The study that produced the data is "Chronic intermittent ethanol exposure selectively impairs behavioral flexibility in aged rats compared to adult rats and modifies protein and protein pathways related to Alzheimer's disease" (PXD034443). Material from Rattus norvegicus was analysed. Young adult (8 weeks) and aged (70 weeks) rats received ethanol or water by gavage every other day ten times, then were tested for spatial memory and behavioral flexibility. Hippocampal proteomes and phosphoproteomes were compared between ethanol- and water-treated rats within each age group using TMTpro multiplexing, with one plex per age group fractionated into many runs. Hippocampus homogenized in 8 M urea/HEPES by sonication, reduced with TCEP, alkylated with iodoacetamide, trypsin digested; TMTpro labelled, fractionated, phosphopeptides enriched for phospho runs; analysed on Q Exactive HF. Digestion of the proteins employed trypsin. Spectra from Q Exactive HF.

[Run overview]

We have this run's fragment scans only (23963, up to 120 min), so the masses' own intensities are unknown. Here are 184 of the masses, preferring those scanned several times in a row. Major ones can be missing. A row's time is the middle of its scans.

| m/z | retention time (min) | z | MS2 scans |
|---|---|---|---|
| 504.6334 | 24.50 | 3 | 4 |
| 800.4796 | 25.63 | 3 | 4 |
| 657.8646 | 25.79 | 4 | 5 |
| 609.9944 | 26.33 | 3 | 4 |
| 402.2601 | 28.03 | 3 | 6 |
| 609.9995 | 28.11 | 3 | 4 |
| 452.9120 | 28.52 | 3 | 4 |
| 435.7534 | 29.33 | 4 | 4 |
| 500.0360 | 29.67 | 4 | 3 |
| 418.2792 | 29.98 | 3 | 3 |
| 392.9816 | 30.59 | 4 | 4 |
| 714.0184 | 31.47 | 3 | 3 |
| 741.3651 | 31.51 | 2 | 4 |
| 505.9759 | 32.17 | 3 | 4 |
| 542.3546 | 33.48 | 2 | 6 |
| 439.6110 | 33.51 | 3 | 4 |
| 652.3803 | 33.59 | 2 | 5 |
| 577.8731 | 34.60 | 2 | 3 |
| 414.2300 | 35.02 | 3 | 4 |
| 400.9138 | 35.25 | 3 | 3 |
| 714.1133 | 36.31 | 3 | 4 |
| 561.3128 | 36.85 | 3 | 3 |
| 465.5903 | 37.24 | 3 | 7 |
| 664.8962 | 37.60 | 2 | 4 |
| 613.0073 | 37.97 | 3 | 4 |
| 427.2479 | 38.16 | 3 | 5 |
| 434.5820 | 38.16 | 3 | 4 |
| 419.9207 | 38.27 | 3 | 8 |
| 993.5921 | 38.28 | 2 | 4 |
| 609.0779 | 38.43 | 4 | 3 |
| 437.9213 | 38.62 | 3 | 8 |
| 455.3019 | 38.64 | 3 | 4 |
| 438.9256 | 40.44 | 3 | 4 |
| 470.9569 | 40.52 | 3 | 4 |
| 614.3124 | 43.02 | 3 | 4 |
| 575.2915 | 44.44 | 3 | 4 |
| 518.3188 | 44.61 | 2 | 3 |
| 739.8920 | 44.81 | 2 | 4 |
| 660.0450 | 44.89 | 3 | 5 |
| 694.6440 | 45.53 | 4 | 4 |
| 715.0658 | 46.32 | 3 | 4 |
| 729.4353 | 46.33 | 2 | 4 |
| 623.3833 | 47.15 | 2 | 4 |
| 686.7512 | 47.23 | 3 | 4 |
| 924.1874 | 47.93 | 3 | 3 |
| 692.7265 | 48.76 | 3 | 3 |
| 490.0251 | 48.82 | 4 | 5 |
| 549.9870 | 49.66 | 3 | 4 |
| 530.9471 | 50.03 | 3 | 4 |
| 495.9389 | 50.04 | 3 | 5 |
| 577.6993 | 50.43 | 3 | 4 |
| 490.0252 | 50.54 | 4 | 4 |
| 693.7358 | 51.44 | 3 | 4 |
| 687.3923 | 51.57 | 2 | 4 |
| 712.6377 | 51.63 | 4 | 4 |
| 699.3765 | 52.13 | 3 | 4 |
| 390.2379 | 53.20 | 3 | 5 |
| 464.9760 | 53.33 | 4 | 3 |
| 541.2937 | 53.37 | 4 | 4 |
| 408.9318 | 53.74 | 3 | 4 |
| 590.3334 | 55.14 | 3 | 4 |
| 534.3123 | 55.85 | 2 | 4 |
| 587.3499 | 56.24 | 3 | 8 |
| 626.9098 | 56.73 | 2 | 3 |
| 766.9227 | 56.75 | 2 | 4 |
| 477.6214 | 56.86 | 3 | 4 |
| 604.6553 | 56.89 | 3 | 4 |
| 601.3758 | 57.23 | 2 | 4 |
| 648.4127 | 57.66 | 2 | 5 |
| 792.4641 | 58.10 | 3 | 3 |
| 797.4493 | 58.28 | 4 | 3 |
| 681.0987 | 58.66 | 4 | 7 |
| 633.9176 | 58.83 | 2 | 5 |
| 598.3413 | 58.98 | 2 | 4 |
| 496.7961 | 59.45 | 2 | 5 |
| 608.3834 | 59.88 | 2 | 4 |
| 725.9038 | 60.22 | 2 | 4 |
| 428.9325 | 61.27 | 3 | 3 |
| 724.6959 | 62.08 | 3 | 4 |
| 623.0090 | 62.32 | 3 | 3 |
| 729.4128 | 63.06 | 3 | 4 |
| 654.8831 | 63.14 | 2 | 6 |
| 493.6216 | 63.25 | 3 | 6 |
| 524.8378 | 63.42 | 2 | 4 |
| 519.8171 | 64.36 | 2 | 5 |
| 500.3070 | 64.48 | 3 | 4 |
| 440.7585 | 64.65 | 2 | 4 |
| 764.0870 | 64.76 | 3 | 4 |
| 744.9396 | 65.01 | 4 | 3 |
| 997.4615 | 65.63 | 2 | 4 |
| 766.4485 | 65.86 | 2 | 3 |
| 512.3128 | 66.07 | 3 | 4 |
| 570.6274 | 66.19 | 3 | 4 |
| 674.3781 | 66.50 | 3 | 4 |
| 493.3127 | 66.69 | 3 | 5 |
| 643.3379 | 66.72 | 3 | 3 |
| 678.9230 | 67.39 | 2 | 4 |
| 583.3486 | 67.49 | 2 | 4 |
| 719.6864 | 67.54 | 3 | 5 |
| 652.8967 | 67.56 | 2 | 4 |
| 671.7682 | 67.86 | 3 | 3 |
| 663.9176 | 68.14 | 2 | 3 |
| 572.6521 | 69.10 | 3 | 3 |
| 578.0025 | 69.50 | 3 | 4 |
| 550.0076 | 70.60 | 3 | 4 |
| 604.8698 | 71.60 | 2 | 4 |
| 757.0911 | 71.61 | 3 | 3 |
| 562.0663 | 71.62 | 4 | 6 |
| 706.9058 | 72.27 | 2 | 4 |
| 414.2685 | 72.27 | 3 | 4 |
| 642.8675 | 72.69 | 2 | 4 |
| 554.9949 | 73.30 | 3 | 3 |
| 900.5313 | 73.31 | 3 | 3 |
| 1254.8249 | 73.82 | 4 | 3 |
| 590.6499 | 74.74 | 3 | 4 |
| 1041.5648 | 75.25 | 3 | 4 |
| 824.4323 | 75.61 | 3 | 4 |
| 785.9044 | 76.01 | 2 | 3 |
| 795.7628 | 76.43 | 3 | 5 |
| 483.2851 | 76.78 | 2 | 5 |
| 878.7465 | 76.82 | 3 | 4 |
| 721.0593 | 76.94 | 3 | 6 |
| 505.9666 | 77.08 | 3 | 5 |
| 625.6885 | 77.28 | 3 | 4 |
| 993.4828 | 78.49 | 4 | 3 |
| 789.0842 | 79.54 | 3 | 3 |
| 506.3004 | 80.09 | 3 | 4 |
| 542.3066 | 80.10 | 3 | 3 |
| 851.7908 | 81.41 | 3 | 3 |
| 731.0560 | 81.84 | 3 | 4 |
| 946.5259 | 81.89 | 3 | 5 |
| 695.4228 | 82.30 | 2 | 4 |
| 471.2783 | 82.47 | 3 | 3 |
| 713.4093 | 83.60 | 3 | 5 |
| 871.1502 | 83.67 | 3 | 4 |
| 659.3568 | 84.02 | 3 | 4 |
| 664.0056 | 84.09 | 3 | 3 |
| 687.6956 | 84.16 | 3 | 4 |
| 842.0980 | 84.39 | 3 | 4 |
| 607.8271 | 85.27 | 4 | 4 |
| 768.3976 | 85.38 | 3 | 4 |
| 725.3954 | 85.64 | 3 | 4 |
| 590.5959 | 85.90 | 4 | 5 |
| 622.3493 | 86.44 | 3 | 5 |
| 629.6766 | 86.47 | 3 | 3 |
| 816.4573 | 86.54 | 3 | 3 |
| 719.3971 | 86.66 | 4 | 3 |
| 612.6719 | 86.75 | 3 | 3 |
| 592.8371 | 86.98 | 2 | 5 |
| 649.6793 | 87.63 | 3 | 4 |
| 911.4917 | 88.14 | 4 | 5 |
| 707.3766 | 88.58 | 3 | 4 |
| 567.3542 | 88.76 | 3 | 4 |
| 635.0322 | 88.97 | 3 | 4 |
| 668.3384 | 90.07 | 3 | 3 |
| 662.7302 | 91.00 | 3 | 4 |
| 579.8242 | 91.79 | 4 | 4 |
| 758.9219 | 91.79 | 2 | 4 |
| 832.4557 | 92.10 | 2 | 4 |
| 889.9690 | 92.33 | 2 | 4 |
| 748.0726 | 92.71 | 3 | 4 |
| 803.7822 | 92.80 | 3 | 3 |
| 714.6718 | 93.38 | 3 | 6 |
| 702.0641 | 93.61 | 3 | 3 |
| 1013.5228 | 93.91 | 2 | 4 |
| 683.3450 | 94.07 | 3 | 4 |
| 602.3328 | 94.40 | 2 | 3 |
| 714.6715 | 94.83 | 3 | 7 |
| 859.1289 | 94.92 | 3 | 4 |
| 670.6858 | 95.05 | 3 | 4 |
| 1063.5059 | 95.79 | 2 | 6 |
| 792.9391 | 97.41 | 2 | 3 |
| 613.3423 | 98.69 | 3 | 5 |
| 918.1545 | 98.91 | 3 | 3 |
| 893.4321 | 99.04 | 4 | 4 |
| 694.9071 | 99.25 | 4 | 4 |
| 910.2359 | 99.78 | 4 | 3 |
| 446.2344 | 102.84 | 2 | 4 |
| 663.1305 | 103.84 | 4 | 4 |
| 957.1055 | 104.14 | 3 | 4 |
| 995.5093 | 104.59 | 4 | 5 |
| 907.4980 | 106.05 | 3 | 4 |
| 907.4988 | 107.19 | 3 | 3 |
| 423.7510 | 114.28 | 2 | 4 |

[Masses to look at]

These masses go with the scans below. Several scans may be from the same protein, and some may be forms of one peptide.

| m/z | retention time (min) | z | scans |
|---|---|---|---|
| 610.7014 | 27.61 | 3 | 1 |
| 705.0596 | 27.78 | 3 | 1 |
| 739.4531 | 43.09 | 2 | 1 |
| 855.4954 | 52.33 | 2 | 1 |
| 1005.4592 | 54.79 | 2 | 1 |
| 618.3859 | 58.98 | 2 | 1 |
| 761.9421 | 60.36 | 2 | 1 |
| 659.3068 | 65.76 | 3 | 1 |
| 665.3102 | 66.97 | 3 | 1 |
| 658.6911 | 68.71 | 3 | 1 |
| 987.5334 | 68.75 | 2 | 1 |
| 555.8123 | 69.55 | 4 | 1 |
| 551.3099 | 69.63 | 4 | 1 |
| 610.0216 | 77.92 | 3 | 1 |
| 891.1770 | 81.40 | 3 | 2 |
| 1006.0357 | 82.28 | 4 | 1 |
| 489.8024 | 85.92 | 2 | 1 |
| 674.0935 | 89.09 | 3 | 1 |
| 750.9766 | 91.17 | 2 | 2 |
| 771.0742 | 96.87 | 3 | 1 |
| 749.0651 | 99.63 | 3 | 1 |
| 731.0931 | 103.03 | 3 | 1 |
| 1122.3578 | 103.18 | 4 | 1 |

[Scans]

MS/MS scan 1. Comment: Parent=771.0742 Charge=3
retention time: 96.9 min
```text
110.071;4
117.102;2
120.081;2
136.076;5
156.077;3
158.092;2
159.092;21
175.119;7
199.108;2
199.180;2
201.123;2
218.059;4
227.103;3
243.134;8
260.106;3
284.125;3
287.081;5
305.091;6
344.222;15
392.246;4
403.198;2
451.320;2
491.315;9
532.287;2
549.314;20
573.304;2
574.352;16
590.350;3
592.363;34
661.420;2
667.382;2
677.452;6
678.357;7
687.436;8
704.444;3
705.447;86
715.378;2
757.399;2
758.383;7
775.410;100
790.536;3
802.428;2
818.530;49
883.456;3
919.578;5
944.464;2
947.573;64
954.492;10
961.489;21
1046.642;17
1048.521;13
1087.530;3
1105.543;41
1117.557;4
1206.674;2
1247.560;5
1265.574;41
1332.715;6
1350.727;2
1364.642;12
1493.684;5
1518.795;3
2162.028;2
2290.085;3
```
Leading candidate: (tmtpro)-SVTLLEVC(cam)GSWPEGFGLR, probability 99%
Protein: BCAS3 microtubule associated cell migration factor (Bcas3, A0A8I6GK77)
Assignments:
m/z 120.08: imm F
m/z 158.09: y1-17
m/z 159.09: imm W
m/z 175.12: y1
m/z 199.11: internal PE-28
m/z 201.12: internal VT
m/z 218.06: internal C(cam)G
m/z 227.10: internal PE
m/z 243.13: internal LE
m/z 260.11: internal VC(cam)
m/z 284.13: internal PEG
m/z 287.08: internal C(cam)GS-18
m/z 305.09: internal C(cam)GS
m/z 392.25: b1
m/z 491.32: b2
m/z 532.29: y5-17
m/z 549.31: y5
m/z 574.35: b3-18
m/z 592.36: b3
m/z 677.45: a4
m/z 678.36: y6
m/z 687.44: b4-18
m/z 705.45: b4
m/z 757.40: y7-18
m/z 758.38: y7-17
m/z 775.41: y7
m/z 790.54: a5
m/z 818.53: b5
m/z 919.58: a6
m/z 944.46: y8-17
m/z 947.57: b6
m/z 961.49: y8
m/z 1046.64: b7
m/z 1048.52: y9
m/z 1087.53: y10-18
m/z 1105.54: y10
m/z 1206.67: b8
m/z 1247.56: y11-18
m/z 1265.57: y11
m/z 1332.72: b10-18
m/z 1350.73: b10
m/z 1364.64: y12
m/z 1493.68: y13
m/z 1518.80: b11-18

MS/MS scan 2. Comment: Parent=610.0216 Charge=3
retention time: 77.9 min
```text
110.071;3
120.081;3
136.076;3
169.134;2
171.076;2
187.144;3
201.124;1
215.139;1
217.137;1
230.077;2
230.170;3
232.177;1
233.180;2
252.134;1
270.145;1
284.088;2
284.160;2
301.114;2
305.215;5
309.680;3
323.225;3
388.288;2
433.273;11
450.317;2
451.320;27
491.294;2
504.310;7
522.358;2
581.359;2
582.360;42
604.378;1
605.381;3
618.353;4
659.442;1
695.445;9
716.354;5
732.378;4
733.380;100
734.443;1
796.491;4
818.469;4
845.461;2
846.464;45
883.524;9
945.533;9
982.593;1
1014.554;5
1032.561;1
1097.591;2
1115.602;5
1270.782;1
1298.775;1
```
Leading candidate: (tmtpro)-QANDLVSTLMK(tmtpro), probability 99%
Protein: Unconventional myosin-Ie (Myo1e, Q63356)
Assignments:
m/z 187.14: internal TL-28
m/z 215.14: internal TL
m/z 230.08: internal ND
m/z 301.11: internal AND
m/z 305.22: intact tag
m/z 433.27: b1
m/z 451.32: y1
m/z 504.31: b2
m/z 582.36: y2
m/z 618.35: b3
m/z 695.45: y3
m/z 716.35: b4-17
m/z 733.38: b4
m/z 796.49: y4
m/z 818.47: a5
m/z 846.46: b5
m/z 883.52: y5
m/z 945.53: b6
m/z 982.59: y6
m/z 1014.55: b7-18
m/z 1032.56: b7
m/z 1115.60: b8-18

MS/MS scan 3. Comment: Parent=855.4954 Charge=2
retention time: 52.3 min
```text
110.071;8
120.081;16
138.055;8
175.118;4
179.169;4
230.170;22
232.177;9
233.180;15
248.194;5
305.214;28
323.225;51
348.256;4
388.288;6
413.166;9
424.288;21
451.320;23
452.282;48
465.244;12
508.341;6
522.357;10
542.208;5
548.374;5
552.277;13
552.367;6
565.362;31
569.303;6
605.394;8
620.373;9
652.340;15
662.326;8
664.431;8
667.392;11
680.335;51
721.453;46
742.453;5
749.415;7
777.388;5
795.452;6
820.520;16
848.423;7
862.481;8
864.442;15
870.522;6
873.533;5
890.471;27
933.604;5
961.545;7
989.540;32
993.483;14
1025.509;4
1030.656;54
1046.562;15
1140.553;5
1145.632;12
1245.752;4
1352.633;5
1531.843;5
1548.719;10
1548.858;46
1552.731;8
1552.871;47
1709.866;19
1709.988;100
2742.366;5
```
Leading candidate: (tmtpro)-C(cam)SQPLVGVGGK(tmtpro), probability 99%
Protein: Myotubularin (Mtm1, Q6AXQ4)
Assignments:
m/z 305.21: intact tag
m/z 451.32: y1
m/z 465.24: b1
m/z 508.34: y2
m/z 552.28: b2
m/z 565.36: y3
m/z 652.34: a3
m/z 662.33: b3-18
m/z 664.43: y4
m/z 680.34: b3
m/z 721.45: y5
m/z 777.39: b4
m/z 820.52: y6
m/z 862.48: a5
m/z 890.47: b5
m/z 933.60: y7
m/z 961.55: a6
m/z 989.54: b6
m/z 1030.66: y8
m/z 1046.56: b7
m/z 1145.63: b8
m/z 1245.75: y10
m/z 1709.99: parent

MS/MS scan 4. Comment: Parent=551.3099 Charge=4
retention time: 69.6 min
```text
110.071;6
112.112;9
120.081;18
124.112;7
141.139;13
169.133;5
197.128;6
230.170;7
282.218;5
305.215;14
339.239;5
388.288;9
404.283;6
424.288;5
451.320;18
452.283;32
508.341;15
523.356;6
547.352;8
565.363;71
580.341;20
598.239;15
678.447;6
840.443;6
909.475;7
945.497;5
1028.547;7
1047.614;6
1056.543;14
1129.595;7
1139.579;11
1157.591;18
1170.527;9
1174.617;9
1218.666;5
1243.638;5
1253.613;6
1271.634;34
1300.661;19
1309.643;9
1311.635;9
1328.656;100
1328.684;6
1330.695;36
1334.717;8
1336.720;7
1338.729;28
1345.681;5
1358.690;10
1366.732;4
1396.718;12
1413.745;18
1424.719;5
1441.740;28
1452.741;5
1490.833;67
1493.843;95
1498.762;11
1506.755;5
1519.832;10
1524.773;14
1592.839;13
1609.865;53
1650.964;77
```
Leading candidate: (tmtpro)-DREGFFTNGLT(-h2o)LGGK(tmtpro), probability 90%
Protein: Profilin-2 (Pfn2, Q9EPC6)
Assignments:
m/z 120.08: imm F
m/z 305.22: intact tag
m/z 451.32: y1
m/z 508.34: y2
m/z 547.35: y3-18
m/z 565.36: y3
m/z 678.45: y4
m/z 909.48: b5
m/z 1028.55: a6
m/z 1056.54: b6
m/z 1129.60: a7
m/z 1139.58: b7-18
m/z 1157.59: b7
m/z 1243.64: a8
m/z 1253.61: b8-18
m/z 1271.63: b8
m/z 1300.66: a9
m/z 1311.64: b9-17
m/z 1328.66: b9
m/z 1413.75: a10
m/z 1424.72: b10-17
m/z 1441.74: b10
m/z 1506.76: b11-18
m/z 1524.77: b11
m/z 1609.87: y13-17

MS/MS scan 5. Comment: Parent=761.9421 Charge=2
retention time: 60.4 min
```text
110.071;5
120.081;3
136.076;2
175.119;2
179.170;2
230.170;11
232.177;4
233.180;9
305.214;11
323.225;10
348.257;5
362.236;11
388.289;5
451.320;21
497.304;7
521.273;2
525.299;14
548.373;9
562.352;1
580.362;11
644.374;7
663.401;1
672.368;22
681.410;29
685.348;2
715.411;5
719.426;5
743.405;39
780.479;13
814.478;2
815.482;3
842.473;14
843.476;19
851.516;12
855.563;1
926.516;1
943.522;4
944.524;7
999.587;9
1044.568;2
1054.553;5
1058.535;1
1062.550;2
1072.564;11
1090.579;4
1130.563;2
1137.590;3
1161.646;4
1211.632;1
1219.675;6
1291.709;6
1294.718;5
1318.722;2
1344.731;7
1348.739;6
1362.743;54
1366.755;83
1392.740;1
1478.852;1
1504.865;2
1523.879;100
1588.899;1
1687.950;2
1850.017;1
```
Leading candidate: (tmtpro)-GYFAVTEK(tmtpro), probability 99%
Protein: Protein flightless-1 homolog (Flii, Q5RKI5)
Assignments:
m/z 120.08: imm F
m/z 136.08: imm Y
m/z 305.21: intact tag
m/z 362.24: b1
m/z 451.32: y1
m/z 497.30: a2
m/z 525.30: b2
m/z 562.35: y2-18
m/z 580.36: y2
m/z 644.37: a3
m/z 663.40: y3-18
m/z 672.37: b3
m/z 681.41: y3
m/z 715.41: a4
m/z 743.41: b4
m/z 780.48: y4
m/z 814.48: a5
m/z 842.47: b5
m/z 851.52: y5
m/z 943.52: b6
m/z 1044.57: a7
m/z 1054.55: b7-18
m/z 1072.56: b7
m/z 1161.65: y7

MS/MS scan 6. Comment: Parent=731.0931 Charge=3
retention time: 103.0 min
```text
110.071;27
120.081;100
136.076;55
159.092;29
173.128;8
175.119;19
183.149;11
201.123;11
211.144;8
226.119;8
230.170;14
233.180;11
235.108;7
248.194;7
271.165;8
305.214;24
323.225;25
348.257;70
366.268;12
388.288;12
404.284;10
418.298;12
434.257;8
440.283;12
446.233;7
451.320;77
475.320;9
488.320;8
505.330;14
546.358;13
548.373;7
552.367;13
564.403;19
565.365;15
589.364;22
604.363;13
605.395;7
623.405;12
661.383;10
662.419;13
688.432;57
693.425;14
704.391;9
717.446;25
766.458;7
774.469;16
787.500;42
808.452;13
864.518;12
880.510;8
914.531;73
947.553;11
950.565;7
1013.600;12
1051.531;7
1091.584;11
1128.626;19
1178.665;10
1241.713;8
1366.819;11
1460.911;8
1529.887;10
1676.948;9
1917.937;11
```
Leading candidate: (tmtpro)-NGIVVYLDVPLTDIISR, probability 99%
Protein: Threonine synthase-like 1 (Thnsl1, E9PTK4)
Assignments:
m/z 136.08: imm Y
m/z 175.12: y1
m/z 305.21: intact tag
m/z 488.32: y4
m/z 589.36: b3
m/z 688.43: b4
m/z 704.39: y6
m/z 787.50: b5
m/z 914.53: y8
m/z 950.57: b6
m/z 1013.60: y9
m/z 1128.63: y10
m/z 1178.67: b8
m/z 1241.71: y11

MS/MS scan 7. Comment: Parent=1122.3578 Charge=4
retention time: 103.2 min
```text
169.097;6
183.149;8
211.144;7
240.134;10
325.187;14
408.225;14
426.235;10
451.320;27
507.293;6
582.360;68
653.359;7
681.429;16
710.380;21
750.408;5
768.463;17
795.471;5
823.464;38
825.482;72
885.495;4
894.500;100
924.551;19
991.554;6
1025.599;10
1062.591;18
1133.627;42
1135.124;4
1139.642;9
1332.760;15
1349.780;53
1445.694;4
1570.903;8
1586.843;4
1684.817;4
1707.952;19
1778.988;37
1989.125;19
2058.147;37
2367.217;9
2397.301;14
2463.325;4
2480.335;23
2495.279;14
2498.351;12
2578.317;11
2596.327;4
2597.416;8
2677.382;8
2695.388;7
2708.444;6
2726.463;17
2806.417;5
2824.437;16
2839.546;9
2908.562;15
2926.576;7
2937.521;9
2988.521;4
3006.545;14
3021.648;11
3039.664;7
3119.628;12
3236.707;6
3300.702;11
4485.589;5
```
Leading candidate: (tmtpro)-NSFGLAPAAPLQVHAPLS(ph)PNQTVEISLPLNTVGSVMK(tmtpro), probability 98%
Protein: AP-1 complex subunit beta-1 (Ap1b1, P52303)
Assignments:
m/z 169.10: internal AP
m/z 183.15: internal PL-28
m/z 211.14: internal PL
m/z 240.13: internal APA
m/z 325.19: internal PLN
m/z 426.24: internal PLNT
m/z 451.32: y1
m/z 582.36: y2
m/z 653.36: b3
m/z 681.43: y3
m/z 710.38: b4
m/z 768.46: y4
m/z 795.47: a5
m/z 823.46: b5
m/z 825.48: y5
m/z 894.50: b6
m/z 924.55: y6
m/z 991.55: b7
m/z 1025.60: y7
m/z 1062.59: b8
m/z 1133.63: b9
m/z 1135.12: b20-98^2
m/z 1139.64: y8
m/z 1332.76: y10-17
m/z 1349.78: y10
m/z 1570.90: b13
m/z 1707.95: b14
m/z 1778.99: b15
m/z 1989.13: b17
m/z 2058.15: b18-98
m/z 2367.22: b20
m/z 2397.30: b21-98
m/z 2495.28: b21
m/z 2498.35: b22-98
m/z 2578.32: b22-18
m/z 2596.33: b22
m/z 2597.42: b23-98
m/z 2677.38: b23-18
m/z 2695.39: b23
m/z 2708.44: y22
m/z 2726.46: b24-98
m/z 2806.42: b24-18
m/z 2824.44: b24
m/z 2839.55: b25-98
m/z 2926.58: b26-98
m/z 2937.52: b25
m/z 3006.55: b26-18
m/z 3039.66: b27-98
m/z 3119.63: b27-18

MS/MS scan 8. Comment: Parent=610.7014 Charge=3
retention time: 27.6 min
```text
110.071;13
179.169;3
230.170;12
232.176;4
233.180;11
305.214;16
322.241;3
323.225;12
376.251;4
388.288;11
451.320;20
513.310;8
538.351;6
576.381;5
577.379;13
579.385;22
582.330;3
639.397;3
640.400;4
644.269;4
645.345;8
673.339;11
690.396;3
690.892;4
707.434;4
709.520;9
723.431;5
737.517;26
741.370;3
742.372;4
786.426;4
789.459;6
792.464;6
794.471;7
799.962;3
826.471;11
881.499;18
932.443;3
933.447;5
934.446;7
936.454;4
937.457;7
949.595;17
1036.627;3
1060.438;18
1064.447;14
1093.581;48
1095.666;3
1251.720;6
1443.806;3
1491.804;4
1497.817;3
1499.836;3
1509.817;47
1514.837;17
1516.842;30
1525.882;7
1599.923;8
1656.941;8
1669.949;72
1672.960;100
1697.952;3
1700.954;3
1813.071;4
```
Leading candidate: (tmtpro)-K(tmtpro)PDSSQQK(tmtpro), probability 99%
Protein: Zinc finger protein 667 (Znf667, Q5MYW4)
Assignments:
m/z 305.21: intact tag
m/z 451.32: y1
m/z 579.39: y2
m/z 690.40: b7^2
m/z 690.89: b7^2+i
m/z 707.43: y3
m/z 709.52: a1
m/z 737.52: b1
m/z 794.47: y4
m/z 881.50: y5
m/z 949.60: b3
m/z 1036.63: b4
m/z 1093.58: y7
m/z 1251.72: b6

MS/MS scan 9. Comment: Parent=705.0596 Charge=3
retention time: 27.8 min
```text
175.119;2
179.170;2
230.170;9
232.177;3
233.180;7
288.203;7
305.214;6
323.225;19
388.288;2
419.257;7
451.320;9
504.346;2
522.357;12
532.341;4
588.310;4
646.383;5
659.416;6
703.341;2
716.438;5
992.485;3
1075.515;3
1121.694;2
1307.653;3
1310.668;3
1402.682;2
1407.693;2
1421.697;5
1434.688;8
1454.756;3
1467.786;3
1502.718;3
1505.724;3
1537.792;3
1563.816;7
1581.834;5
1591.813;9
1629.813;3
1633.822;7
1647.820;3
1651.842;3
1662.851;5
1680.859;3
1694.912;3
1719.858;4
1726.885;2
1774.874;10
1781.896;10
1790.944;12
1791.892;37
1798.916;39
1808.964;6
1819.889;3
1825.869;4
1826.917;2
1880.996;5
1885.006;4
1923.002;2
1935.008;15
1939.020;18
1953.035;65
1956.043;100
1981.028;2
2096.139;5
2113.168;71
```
Leading candidate: unidentified

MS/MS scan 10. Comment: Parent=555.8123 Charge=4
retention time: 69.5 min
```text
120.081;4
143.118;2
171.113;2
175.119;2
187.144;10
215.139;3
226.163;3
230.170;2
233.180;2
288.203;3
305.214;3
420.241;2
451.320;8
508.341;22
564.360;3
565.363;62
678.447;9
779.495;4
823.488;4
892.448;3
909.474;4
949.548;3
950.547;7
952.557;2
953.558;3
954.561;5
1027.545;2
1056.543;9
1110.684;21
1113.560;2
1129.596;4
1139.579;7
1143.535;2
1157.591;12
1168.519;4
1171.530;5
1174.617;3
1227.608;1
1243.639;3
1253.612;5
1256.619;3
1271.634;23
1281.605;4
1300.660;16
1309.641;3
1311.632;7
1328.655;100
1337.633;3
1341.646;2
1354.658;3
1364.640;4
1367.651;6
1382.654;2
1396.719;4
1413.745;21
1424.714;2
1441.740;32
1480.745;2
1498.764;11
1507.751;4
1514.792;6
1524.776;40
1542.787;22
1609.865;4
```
Against scan 4, the neutral mass is about 18.01 Da heavier. Shared peaks include scan 4's b7, b8, b9, b10, y1, y2, y3 and y4. Shifted by that mass: scan 4's b11 to 1542.79.
Leading candidate: (tmtpro)-DREGFFTNGLTLGGK(tmtpro), probability 99%
Protein: Profilin-2 (Pfn2, Q9EPC6)
Assignments:
m/z 120.08: imm F
m/z 143.12: internal GL-28
m/z 171.11: internal GL
m/z 187.14: internal LT-28
m/z 215.14: internal LT
m/z 226.16: y1^2
m/z 305.21: intact tag
m/z 420.24: b1
m/z 451.32: y1
m/z 508.34: y2
m/z 565.36: y3
m/z 678.45: y4
m/z 779.50: y5
m/z 892.45: b5-17
m/z 909.47: b5
m/z 1056.54: b6
m/z 1129.60: a7
m/z 1139.58: b7-18
m/z 1157.59: b7
m/z 1243.64: a8
m/z 1253.61: b8-18
m/z 1271.63: b8
m/z 1300.66: a9
m/z 1311.63: b9-17
m/z 1328.66: b9
m/z 1413.75: a10
m/z 1424.71: b10-17
m/z 1441.74: b10
m/z 1514.79: a11
m/z 1524.78: b11-18
m/z 1542.79: b11

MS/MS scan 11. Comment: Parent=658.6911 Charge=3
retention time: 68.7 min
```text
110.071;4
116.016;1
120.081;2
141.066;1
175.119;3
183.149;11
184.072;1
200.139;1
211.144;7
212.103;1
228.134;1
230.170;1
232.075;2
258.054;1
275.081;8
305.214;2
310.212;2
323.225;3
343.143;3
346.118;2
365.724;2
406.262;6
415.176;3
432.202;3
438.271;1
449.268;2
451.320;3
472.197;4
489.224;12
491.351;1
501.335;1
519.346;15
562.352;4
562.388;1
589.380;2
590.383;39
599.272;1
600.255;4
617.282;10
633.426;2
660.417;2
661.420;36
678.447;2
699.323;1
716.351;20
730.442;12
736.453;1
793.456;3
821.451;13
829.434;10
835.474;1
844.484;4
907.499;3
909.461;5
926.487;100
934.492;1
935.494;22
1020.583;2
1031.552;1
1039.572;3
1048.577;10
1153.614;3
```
Leading candidate: (tmtpro)-TIAAC(cam)NLPIVQGPC(cam)R, probability 99%
Protein: Protein AMBP (Ambp, Q64240)
Assignments:
m/z 175.12: y1
m/z 183.15: internal LP-28
m/z 200.14: internal NL-28
m/z 211.14: internal LP
m/z 228.13: internal NL
m/z 232.08: internal AC(cam)
m/z 275.08: internal C(cam)N
m/z 305.21: intact tag
m/z 310.21: internal PIV
m/z 346.12: internal AC(cam)N
m/z 406.26: b1
m/z 415.18: y3-17
m/z 432.20: y3
m/z 438.27: internal NLPI
m/z 472.20: y4-17
m/z 489.22: y4
m/z 491.35: a2
m/z 501.34: b2-18
m/z 519.35: b2
m/z 562.39: a3
m/z 590.38: b3
m/z 600.26: y5-17
m/z 617.28: y5
m/z 633.43: a4
m/z 661.42: b4
m/z 699.32: y6-17
m/z 716.35: y6
m/z 793.46: a5
m/z 821.45: b5
m/z 829.43: y7
m/z 907.50: a6
m/z 909.46: y8-17
m/z 926.49: y8
m/z 935.49: b6
m/z 1020.58: a7
m/z 1031.55: b7-17
m/z 1039.57: y9
m/z 1048.58: b7
m/z 1153.61: y10

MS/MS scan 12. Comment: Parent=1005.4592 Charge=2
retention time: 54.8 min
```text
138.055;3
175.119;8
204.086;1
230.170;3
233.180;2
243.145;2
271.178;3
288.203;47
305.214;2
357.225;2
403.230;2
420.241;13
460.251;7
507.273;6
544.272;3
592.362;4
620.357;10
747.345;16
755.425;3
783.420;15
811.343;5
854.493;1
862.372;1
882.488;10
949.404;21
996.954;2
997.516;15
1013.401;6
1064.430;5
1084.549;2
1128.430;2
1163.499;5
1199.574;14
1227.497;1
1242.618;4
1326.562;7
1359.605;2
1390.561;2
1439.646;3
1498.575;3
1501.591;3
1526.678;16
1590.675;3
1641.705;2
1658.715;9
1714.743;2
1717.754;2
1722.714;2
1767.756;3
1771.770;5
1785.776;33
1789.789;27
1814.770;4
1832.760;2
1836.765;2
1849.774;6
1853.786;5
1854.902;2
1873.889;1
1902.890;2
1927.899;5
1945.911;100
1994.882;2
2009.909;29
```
Leading candidate: (tmtpro)-DSLYVDSDC(cam)TM(ox)DIR, probability 99%
Protein: Profilin-2 (Pfn2, Q9EPC6)
Assignments:
m/z 175.12: y1
m/z 271.18: y2-17
m/z 288.20: y2
m/z 305.21: intact tag
m/z 403.23: y3
m/z 420.24: b1
m/z 507.27: b2
m/z 592.36: a3
m/z 620.36: b3
m/z 747.35: y6-64
m/z 755.43: a4
m/z 783.42: b4
m/z 811.34: y6
m/z 854.49: a5
m/z 862.37: y7-64
m/z 882.49: b5
m/z 949.40: y8-64
m/z 996.95: parent-17^2
m/z 997.52: b6
m/z 1013.40: y8
m/z 1064.43: y9-64
m/z 1084.55: b7
m/z 1128.43: y9
m/z 1163.50: y10-64
m/z 1199.57: b8
m/z 1227.50: y10
m/z 1326.56: y11-64
m/z 1359.61: b9
m/z 1390.56: y11
m/z 1439.65: y12-64
m/z 1526.68: y13-64
m/z 1590.68: y13
m/z 1658.72: b12-64
m/z 1722.71: b12
m/z 2009.91: parent

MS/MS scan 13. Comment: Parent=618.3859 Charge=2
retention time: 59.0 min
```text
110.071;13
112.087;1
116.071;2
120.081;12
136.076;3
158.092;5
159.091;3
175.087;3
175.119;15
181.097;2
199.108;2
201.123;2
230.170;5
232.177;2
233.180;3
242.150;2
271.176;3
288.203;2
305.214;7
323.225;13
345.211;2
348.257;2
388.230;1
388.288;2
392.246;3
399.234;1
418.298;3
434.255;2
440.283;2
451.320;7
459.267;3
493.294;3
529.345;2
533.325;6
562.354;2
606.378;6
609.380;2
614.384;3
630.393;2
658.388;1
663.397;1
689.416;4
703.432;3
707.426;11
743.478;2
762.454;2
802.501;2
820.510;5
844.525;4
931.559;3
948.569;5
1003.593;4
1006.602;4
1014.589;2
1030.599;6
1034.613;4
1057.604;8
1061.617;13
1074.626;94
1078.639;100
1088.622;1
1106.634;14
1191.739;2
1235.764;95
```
Leading candidate: (tmtpro)-STITLQLR, probability 90%
Protein: Cadherin EGF LAG seven-pass G-type receptor 2 (Celsr2, Q9QYP2)
Assignments:
m/z 112.09: imm R-17
m/z 158.09: y1-17
m/z 175.12: y1
m/z 271.18: y2-17
m/z 288.20: y2
m/z 305.21: intact tag
m/z 392.25: b1
m/z 399.23: y3-17
m/z 493.29: b2
m/z 529.35: y4
m/z 606.38: b3
m/z 609.38: parent-18^2
m/z 630.39: y5
m/z 689.42: b4-18
m/z 707.43: b4
m/z 743.48: y6
m/z 802.50: b5-18
m/z 820.51: b5
m/z 844.53: y7
m/z 948.57: b6
m/z 1235.76: parent

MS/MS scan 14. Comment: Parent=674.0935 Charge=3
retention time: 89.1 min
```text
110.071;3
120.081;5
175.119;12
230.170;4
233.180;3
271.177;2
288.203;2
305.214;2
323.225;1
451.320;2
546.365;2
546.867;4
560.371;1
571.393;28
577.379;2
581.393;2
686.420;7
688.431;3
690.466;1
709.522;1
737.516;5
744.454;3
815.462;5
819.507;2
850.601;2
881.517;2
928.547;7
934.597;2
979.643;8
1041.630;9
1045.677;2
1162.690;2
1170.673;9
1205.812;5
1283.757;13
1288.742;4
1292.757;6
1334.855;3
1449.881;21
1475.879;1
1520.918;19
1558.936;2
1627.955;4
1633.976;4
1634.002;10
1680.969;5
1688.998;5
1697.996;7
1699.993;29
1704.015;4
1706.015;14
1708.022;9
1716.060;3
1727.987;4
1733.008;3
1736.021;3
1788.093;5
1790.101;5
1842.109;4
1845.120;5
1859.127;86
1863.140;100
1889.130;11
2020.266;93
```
Leading candidate: (tmtpro)-K(tmtpro)IELLEDALVLR, probability 99%
Protein: Synaptosomal-associated protein 47 (Snap47, Q6P6S0)
Assignments:
m/z 175.12: y1
m/z 271.18: y2-17
m/z 288.20: y2
m/z 305.21: intact tag
m/z 546.87: b4^2
m/z 571.39: y5
m/z 686.42: y6
m/z 709.52: a1
m/z 737.52: b1
m/z 815.46: y7
m/z 850.60: b2
m/z 928.55: y8
m/z 979.64: b3
m/z 1041.63: y9
m/z 1170.67: y10
m/z 1205.81: b5
m/z 1283.76: y11
m/z 1334.86: b6
m/z 1449.88: b7
m/z 1520.92: b8
m/z 1634.00: b9
m/z 2020.27: parent

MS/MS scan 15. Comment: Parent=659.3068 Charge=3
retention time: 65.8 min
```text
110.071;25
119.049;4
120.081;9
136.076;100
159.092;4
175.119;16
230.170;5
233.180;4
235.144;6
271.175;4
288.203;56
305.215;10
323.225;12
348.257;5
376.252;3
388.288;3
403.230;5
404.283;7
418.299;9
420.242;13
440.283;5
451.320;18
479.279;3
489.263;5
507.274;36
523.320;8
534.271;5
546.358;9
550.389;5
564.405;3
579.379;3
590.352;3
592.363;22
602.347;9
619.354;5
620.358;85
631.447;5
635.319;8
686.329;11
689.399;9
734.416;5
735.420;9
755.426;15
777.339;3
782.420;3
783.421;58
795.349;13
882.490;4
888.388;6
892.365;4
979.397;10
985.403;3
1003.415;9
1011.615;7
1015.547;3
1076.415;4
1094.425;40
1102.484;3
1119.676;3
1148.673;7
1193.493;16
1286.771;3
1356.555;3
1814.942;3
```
Compared with scan 12, the neutral mass is about 34.01 Da lighter. Shared peaks include scan 12's b1, b2, b3, b4, b5, y1, y2 and y3. Shifted by that mass: that scan's y8 to 979.40, y9 to 1094.43, y10 to 1193.49, y11 to 1356.56.
Leading candidate: (tmtpro)-DSLYVDSD(-h2o)C(cam)TMDIR, probability 60% / (tmtpro)-DSLYVDS(-h2o)DC(cam)TMDIR, probability 30%
Protein: Profilin-2 (Pfn2, Q9EPC6)
Assignments, taking the likeliest candidate:
m/z 136.08: imm Y
m/z 175.12: y1
m/z 271.18: y2-17
m/z 288.20: y2
m/z 305.22: intact tag
m/z 403.23: y3
m/z 420.24: b1
m/z 479.28: a2
m/z 489.26: b2-18
m/z 507.27: b2
m/z 534.27: y4
m/z 592.36: a3
m/z 602.35: b3-18
m/z 620.36: b3
m/z 635.32: y5
m/z 755.43: a4
m/z 777.34: y6-18
m/z 783.42: b4
m/z 795.35: y6
m/z 882.49: b5
m/z 892.37: y7
m/z 979.40: y8
m/z 1076.42: y9-18
m/z 1094.43: y9
m/z 1193.49: y10
m/z 1356.56: y11

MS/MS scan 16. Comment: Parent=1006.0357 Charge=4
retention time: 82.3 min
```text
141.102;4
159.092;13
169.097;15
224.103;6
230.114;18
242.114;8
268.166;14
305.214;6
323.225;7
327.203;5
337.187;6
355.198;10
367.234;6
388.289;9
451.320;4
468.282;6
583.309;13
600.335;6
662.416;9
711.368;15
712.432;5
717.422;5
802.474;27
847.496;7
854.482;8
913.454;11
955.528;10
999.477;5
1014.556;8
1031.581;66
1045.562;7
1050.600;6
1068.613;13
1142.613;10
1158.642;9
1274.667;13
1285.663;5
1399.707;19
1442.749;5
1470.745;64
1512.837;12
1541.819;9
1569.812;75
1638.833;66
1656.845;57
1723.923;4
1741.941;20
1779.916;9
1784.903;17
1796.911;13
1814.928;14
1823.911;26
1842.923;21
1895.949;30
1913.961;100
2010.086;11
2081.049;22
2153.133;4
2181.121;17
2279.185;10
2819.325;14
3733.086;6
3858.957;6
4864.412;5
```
Leading candidate: (tmtpro)-INNAHTIGC(cam)NAVSWAPAVVPGSLIDQPSGQK(tmtpro)PN, probability 99%
Protein: Protein SEC13 homolog (Sec13, Q5XFW8)
Assignments:
m/z 141.10: internal AP-28
m/z 159.09: imm W
m/z 169.10: internal AP
m/z 224.10: internal PGS-18
m/z 230.11: y2
m/z 242.11: internal PGS
m/z 268.17: internal PAV
m/z 305.21: intact tag
m/z 355.20: internal PGSL
m/z 367.23: internal PAVV
m/z 468.28: internal PGSLI
m/z 583.31: internal PGSLID
m/z 662.42: y3
m/z 717.42: b4
m/z 802.47: internal PSGQK(tmtpro)
m/z 847.50: y5
m/z 854.48: b5
m/z 913.45: b14-17^2
m/z 955.53: b6
m/z 1014.56: y7-17
m/z 1031.58: y7
m/z 1050.60: b7-18
m/z 1068.61: b7
m/z 1142.61: y8-17
m/z 1274.67: y9
m/z 1285.66: b9
m/z 1399.71: b10
m/z 1442.75: a11
m/z 1470.75: b11
m/z 1541.82: a12
m/z 1569.81: b12
m/z 1638.83: b13-18
m/z 1656.85: b13
m/z 1723.92: y14-18
m/z 1741.94: y14
m/z 1814.93: a14
m/z 1842.92: b14
m/z 1895.95: b15-18
m/z 1913.96: b15
m/z 2153.13: a18
m/z 2181.12: b18

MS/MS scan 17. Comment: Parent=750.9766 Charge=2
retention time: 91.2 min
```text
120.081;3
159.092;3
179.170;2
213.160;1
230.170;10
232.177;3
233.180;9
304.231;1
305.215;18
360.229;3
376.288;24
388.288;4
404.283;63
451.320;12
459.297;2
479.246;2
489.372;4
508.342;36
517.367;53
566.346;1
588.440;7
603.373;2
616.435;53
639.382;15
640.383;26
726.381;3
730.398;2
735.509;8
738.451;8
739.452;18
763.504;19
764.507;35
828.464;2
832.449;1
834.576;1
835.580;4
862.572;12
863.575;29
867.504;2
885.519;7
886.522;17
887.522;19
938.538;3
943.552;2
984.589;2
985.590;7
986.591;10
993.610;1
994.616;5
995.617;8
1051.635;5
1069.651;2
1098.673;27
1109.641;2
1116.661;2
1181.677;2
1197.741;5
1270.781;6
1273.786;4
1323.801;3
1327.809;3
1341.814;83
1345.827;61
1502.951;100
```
Leading candidate: (tmtpro)-VLVFVMGK(tmtpro), probability 99%
Protein: Profilin-2 (Pfn2, Q9EPC6)
Assignments:
m/z 120.08: imm F
m/z 305.22: intact tag
m/z 360.23: internal LVF
m/z 376.29: a1
m/z 404.28: b1
m/z 451.32: y1
m/z 459.30: internal LVFV
m/z 489.37: a2
m/z 508.34: y2
m/z 517.37: b2
m/z 588.44: a3
m/z 616.44: b3
m/z 639.38: y3
m/z 735.51: a4
m/z 738.45: y4
m/z 763.50: b4
m/z 834.58: a5
m/z 862.57: b5
m/z 885.52: y5
m/z 984.59: y6
m/z 993.61: b6

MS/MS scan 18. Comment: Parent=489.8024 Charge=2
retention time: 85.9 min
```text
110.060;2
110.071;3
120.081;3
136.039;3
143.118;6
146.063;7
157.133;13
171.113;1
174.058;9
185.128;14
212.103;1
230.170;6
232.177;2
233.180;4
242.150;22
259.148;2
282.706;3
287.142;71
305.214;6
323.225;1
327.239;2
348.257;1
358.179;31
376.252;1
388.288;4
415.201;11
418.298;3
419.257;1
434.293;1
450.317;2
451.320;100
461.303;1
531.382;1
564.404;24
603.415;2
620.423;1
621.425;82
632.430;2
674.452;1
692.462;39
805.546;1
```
Leading candidate: none found

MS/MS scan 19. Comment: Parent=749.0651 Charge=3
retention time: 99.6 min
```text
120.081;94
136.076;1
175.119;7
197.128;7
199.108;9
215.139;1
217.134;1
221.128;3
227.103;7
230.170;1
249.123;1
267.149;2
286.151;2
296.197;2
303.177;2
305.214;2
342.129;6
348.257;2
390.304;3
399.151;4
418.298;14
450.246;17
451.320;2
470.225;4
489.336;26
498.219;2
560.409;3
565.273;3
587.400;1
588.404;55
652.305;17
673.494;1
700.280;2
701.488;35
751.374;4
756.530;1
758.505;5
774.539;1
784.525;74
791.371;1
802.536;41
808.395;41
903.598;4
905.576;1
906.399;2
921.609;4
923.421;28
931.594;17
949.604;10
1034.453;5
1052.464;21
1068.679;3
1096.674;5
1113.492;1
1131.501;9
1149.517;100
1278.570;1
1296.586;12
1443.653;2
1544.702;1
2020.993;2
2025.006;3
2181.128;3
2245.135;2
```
Leading candidate: (tmtpro)-IAVLTFFPEN(deam)GVSDFQR, probability 99%
Protein: Threonine synthase-like 1 (Thnsl1, E9PTK4)
Assignments:
m/z 120.08: imm F
m/z 175.12: y1
m/z 197.13: internal LT-18
m/z 199.11: internal PE-28
m/z 215.14: internal LT
m/z 221.13: internal TF-28
m/z 227.10: internal PE
m/z 249.12: internal TF
m/z 286.15: y2-17
m/z 303.18: y2
m/z 305.21: intact tag
m/z 342.13: internal PEN(deam)
m/z 390.30: a1
m/z 399.15: internal PEN(deam)G
m/z 418.30: b1
m/z 450.25: y3
m/z 489.34: b2
m/z 498.22: internal PEN(deam)GV
m/z 560.41: a3
m/z 565.27: y4
m/z 588.40: b3
m/z 652.31: y5
m/z 673.49: a4
m/z 701.49: b4
m/z 751.37: y6
m/z 774.54: a5
m/z 784.53: b5-18
m/z 791.37: y7-17
m/z 802.54: b5
m/z 808.40: y7
m/z 906.40: y8-17
m/z 921.61: a6
m/z 923.42: y8
m/z 931.59: b6-18
m/z 949.60: b6
m/z 1034.45: y9-18
m/z 1052.46: y9
m/z 1068.68: a7
m/z 1096.67: b7
m/z 1131.50: y10-18
m/z 1149.52: y10
m/z 1278.57: y11-18
m/z 1296.59: y11
m/z 1443.65: y12
m/z 1544.70: y13

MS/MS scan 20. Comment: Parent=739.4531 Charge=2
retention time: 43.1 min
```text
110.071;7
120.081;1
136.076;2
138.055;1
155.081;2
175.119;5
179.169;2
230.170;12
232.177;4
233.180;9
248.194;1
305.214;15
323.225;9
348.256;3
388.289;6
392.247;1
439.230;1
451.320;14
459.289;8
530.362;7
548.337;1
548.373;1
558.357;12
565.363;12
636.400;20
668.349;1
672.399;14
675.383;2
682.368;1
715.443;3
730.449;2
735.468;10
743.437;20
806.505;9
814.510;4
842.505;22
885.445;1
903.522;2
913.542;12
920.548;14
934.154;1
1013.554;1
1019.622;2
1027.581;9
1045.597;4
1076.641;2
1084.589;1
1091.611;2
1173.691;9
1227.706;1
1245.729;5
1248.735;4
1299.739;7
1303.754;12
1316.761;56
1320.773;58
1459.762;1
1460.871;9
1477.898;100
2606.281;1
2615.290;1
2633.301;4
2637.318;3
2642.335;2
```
Leading candidate: (tmtpro)-PGVNAVANK(tmtpro), probability 99%
Protein: Myotubularin (Mtm1, Q6AXQ4)
Assignments:
m/z 305.21: intact tag
m/z 451.32: y1
m/z 459.29: b2
m/z 530.36: a3
m/z 548.34: y2-17
m/z 558.36: b3
m/z 565.36: y2
m/z 636.40: y3
m/z 672.40: b4
m/z 715.44: a5
m/z 730.45: parent-18^2
m/z 735.47: y4
m/z 743.44: b5
m/z 806.51: y5
m/z 814.51: a6
m/z 842.51: b6
m/z 903.52: y6-17
m/z 913.54: b7
m/z 920.55: y6
m/z 1019.62: y7
m/z 1027.58: b8
m/z 1076.64: y8
m/z 1477.90: parent

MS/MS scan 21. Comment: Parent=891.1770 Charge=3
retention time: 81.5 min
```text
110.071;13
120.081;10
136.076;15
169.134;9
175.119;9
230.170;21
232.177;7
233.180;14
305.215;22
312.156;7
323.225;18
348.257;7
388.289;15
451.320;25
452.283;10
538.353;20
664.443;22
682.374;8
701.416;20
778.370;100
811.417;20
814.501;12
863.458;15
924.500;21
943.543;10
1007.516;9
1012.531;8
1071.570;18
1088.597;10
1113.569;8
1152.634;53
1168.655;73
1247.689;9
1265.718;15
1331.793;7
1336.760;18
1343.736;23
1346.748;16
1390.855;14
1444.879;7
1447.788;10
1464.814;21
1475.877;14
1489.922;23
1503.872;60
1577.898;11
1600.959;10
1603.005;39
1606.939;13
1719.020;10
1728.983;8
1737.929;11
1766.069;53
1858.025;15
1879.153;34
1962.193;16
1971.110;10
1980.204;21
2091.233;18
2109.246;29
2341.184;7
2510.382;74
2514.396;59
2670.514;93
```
Leading candidate: (tmtpro)-FTEELFK(tmtpro)PQELYSK(tmtpro), probability 99%
Protein: Protein OSCP1 (Oscp1, Q4QQS3)
Assignments:
m/z 120.08: imm F
m/z 136.08: imm Y
m/z 305.22: intact tag
m/z 451.32: y1
m/z 452.28: b1
m/z 538.35: y2
m/z 682.37: b3
m/z 701.42: y3
m/z 811.42: b4
m/z 814.50: y4
m/z 924.50: b5
m/z 943.54: y5
m/z 1071.57: b6
m/z 1168.66: y7
m/z 1475.88: a7
m/z 1503.87: b7
m/z 1600.96: y8
m/z 1728.98: b9
m/z 1858.03: b10
m/z 1971.11: b11

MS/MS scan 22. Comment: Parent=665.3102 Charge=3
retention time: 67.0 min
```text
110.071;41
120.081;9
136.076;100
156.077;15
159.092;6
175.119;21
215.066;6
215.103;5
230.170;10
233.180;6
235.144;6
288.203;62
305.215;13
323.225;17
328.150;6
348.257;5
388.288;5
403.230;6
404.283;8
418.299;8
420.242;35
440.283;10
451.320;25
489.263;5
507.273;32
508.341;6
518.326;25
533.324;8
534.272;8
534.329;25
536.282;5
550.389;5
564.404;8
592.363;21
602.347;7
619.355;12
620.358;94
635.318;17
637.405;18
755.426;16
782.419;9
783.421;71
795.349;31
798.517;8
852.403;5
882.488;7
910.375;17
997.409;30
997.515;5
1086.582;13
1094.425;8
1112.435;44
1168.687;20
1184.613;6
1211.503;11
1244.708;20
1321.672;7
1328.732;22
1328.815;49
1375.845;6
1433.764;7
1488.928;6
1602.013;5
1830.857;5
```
Compared with scan 12, the neutral mass is about 16.00 Da lighter. Recurring here: scan 12's b2, b3, b4, b5, b6, y1, y2 and y3. Shifted by that mass: that scan's y6 to 795.35, y8 to 997.41, y9 to 1112.44, y10 to 1211.50.
Leading candidate: (tmtpro)-DSLYVDSDC(cam)TMDIR, probability 99%
Protein: Profilin-2 (Pfn2, Q9EPC6)
Assignments:
m/z 136.08: imm Y
m/z 175.12: y1
m/z 215.10: internal VD
m/z 288.20: y2
m/z 305.22: intact tag
m/z 403.23: y3
m/z 420.24: b1
m/z 489.26: b2-18
m/z 507.27: b2
m/z 534.27: y4
m/z 592.36: a3
m/z 602.35: b3-18
m/z 620.36: b3
m/z 635.32: y5
m/z 755.43: a4
m/z 783.42: b4
m/z 795.35: y6
m/z 882.49: b5
m/z 910.38: y7
m/z 997.41: y8
m/z 997.52: b6
m/z 1094.43: y9-18
m/z 1112.44: y9
m/z 1211.50: y10

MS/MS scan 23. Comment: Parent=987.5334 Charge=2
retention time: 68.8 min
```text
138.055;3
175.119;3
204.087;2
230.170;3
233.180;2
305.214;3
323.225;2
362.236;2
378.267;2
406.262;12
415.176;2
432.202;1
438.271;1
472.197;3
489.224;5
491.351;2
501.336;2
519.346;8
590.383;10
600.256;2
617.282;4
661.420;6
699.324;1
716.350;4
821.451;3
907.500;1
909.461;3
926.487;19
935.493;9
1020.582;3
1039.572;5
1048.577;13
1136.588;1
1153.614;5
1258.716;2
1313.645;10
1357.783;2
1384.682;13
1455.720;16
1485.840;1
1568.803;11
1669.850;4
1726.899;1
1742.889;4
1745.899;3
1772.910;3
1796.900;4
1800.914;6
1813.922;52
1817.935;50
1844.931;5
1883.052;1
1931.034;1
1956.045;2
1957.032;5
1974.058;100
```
The same neutral mass as scan 11, in a different charge state and at about the same time. Shared peaks include that scan's y1, y3, y4, y5, y6, y8, y9 and y10.
Leading candidate: (tmtpro)-TIAAC(cam)NLPIVQGPC(cam)R, probability 99%
Protein: Protein AMBP (Ambp, Q64240)
Assignments:
m/z 175.12: y1
m/z 305.21: intact tag
m/z 378.27: a1
m/z 406.26: b1
m/z 415.18: y3-17
m/z 432.20: y3
m/z 438.27: internal NLPI
m/z 472.20: y4-17
m/z 489.22: y4
m/z 491.35: a2
m/z 501.34: b2-18
m/z 519.35: b2
m/z 590.38: b3
m/z 600.26: y5-17
m/z 617.28: y5
m/z 661.42: b4
m/z 699.32: y6-17
m/z 716.35: y6
m/z 821.45: b5
m/z 907.50: a6
m/z 909.46: y8-17
m/z 926.49: y8
m/z 935.49: b6
m/z 1020.58: a7
m/z 1039.57: y9
m/z 1048.58: b7
m/z 1136.59: y10-17
m/z 1153.61: y10
m/z 1258.72: b9
m/z 1313.65: y11
m/z 1357.78: b10
m/z 1384.68: y12
m/z 1455.72: y13
m/z 1485.84: b11
m/z 1568.80: y14
m/z 1974.06: parent

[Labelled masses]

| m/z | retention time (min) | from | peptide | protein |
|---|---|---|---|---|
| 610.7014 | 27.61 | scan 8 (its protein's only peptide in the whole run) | (tmtpro)-K(tmtpro)PDSSQQK(tmtpro) | Znf667 (rests on one peptide) |
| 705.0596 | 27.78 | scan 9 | not assigned | - |
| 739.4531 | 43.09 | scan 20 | (tmtpro)-PGVNAVANK(tmtpro) | Mtm1 |
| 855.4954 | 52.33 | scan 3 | (tmtpro)-C(cam)SQPLVGVGGK(tmtpro) | Mtm1 |
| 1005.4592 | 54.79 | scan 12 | (tmtpro)-DSLYVDSDC(cam)TM(ox)DIR | Pfn2 |
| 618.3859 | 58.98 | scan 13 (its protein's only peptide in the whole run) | (tmtpro)-STITLQLR | Celsr2 (rests on one peptide) |
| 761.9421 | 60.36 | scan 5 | (tmtpro)-GYFAVTEK(tmtpro) | Flii |
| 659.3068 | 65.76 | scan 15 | (tmtpro)-DSLYVDSD(-h2o)C(cam)TMDIR (site uncertain) | Pfn2 |
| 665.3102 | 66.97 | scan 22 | (tmtpro)-DSLYVDSDC(cam)TMDIR | Pfn2 |
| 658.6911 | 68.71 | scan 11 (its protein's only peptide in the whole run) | (tmtpro)-TIAAC(cam)NLPIVQGPC(cam)R | Ambp (rests on one peptide) |
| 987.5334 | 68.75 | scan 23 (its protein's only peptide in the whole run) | (tmtpro)-TIAAC(cam)NLPIVQGPC(cam)R | Ambp (rests on one peptide) |
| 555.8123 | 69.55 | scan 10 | (tmtpro)-DREGFFTNGLTLGGK(tmtpro) | Pfn2 |
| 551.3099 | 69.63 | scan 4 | (tmtpro)-DREGFFTNGLT(-h2o)LGGK(tmtpro) | Pfn2 |
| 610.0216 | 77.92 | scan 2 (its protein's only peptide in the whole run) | (tmtpro)-QANDLVSTLMK(tmtpro) | Myo1e (rests on one peptide) |
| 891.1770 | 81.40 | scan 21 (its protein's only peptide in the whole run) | (tmtpro)-FTEELFK(tmtpro)PQELYSK(tmtpro) | Oscp1 (rests on one peptide) |
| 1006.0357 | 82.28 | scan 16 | (tmtpro)-INNAHTIGC(cam)NAVSWAPAVVPGSLIDQPSGQK(tmtpro)PN | Sec13 |
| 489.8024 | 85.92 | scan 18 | not assigned | - |
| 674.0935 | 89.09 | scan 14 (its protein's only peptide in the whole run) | (tmtpro)-K(tmtpro)IELLEDALVLR | Snap47 (rests on one peptide) |
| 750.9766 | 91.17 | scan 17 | (tmtpro)-VLVFVMGK(tmtpro) | Pfn2 |
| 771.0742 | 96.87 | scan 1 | (tmtpro)-SVTLLEVC(cam)GSWPEGFGLR | Bcas3 |
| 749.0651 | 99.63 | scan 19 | (tmtpro)-IAVLTFFPEN(deam)GVSDFQR | Thnsl1 |
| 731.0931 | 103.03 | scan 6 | (tmtpro)-NGIVVYLDVPLTDIISR | Thnsl1 |
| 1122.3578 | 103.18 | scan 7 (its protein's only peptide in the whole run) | (tmtpro)-NSFGLAPAAPLQVHAPLS(ph)PNQTVEISLPLNTVGSVMK(tmtpro) | Ap1b1 (rests on one peptide) |

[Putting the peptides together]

- Scans 3 and 20: 2 peptides of Myotubularin (Mtm1, Q6AXQ4). These scans cover residues 242-252 and 281-289 of its 602 residues.
- Scans 4, 10, 12, 15, 17 and 22: 3 peptides of Profilin-2 (Pfn2, Q9EPC6). These scans cover residues 55-69, 76-89 and 109-116 of its 140 residues.
- Scans 6 and 19: 2 peptides of Threonine synthase-like 1 (Thnsl1, E9PTK4). These scans cover residues 148-164 and 401-417 of its 745 residues.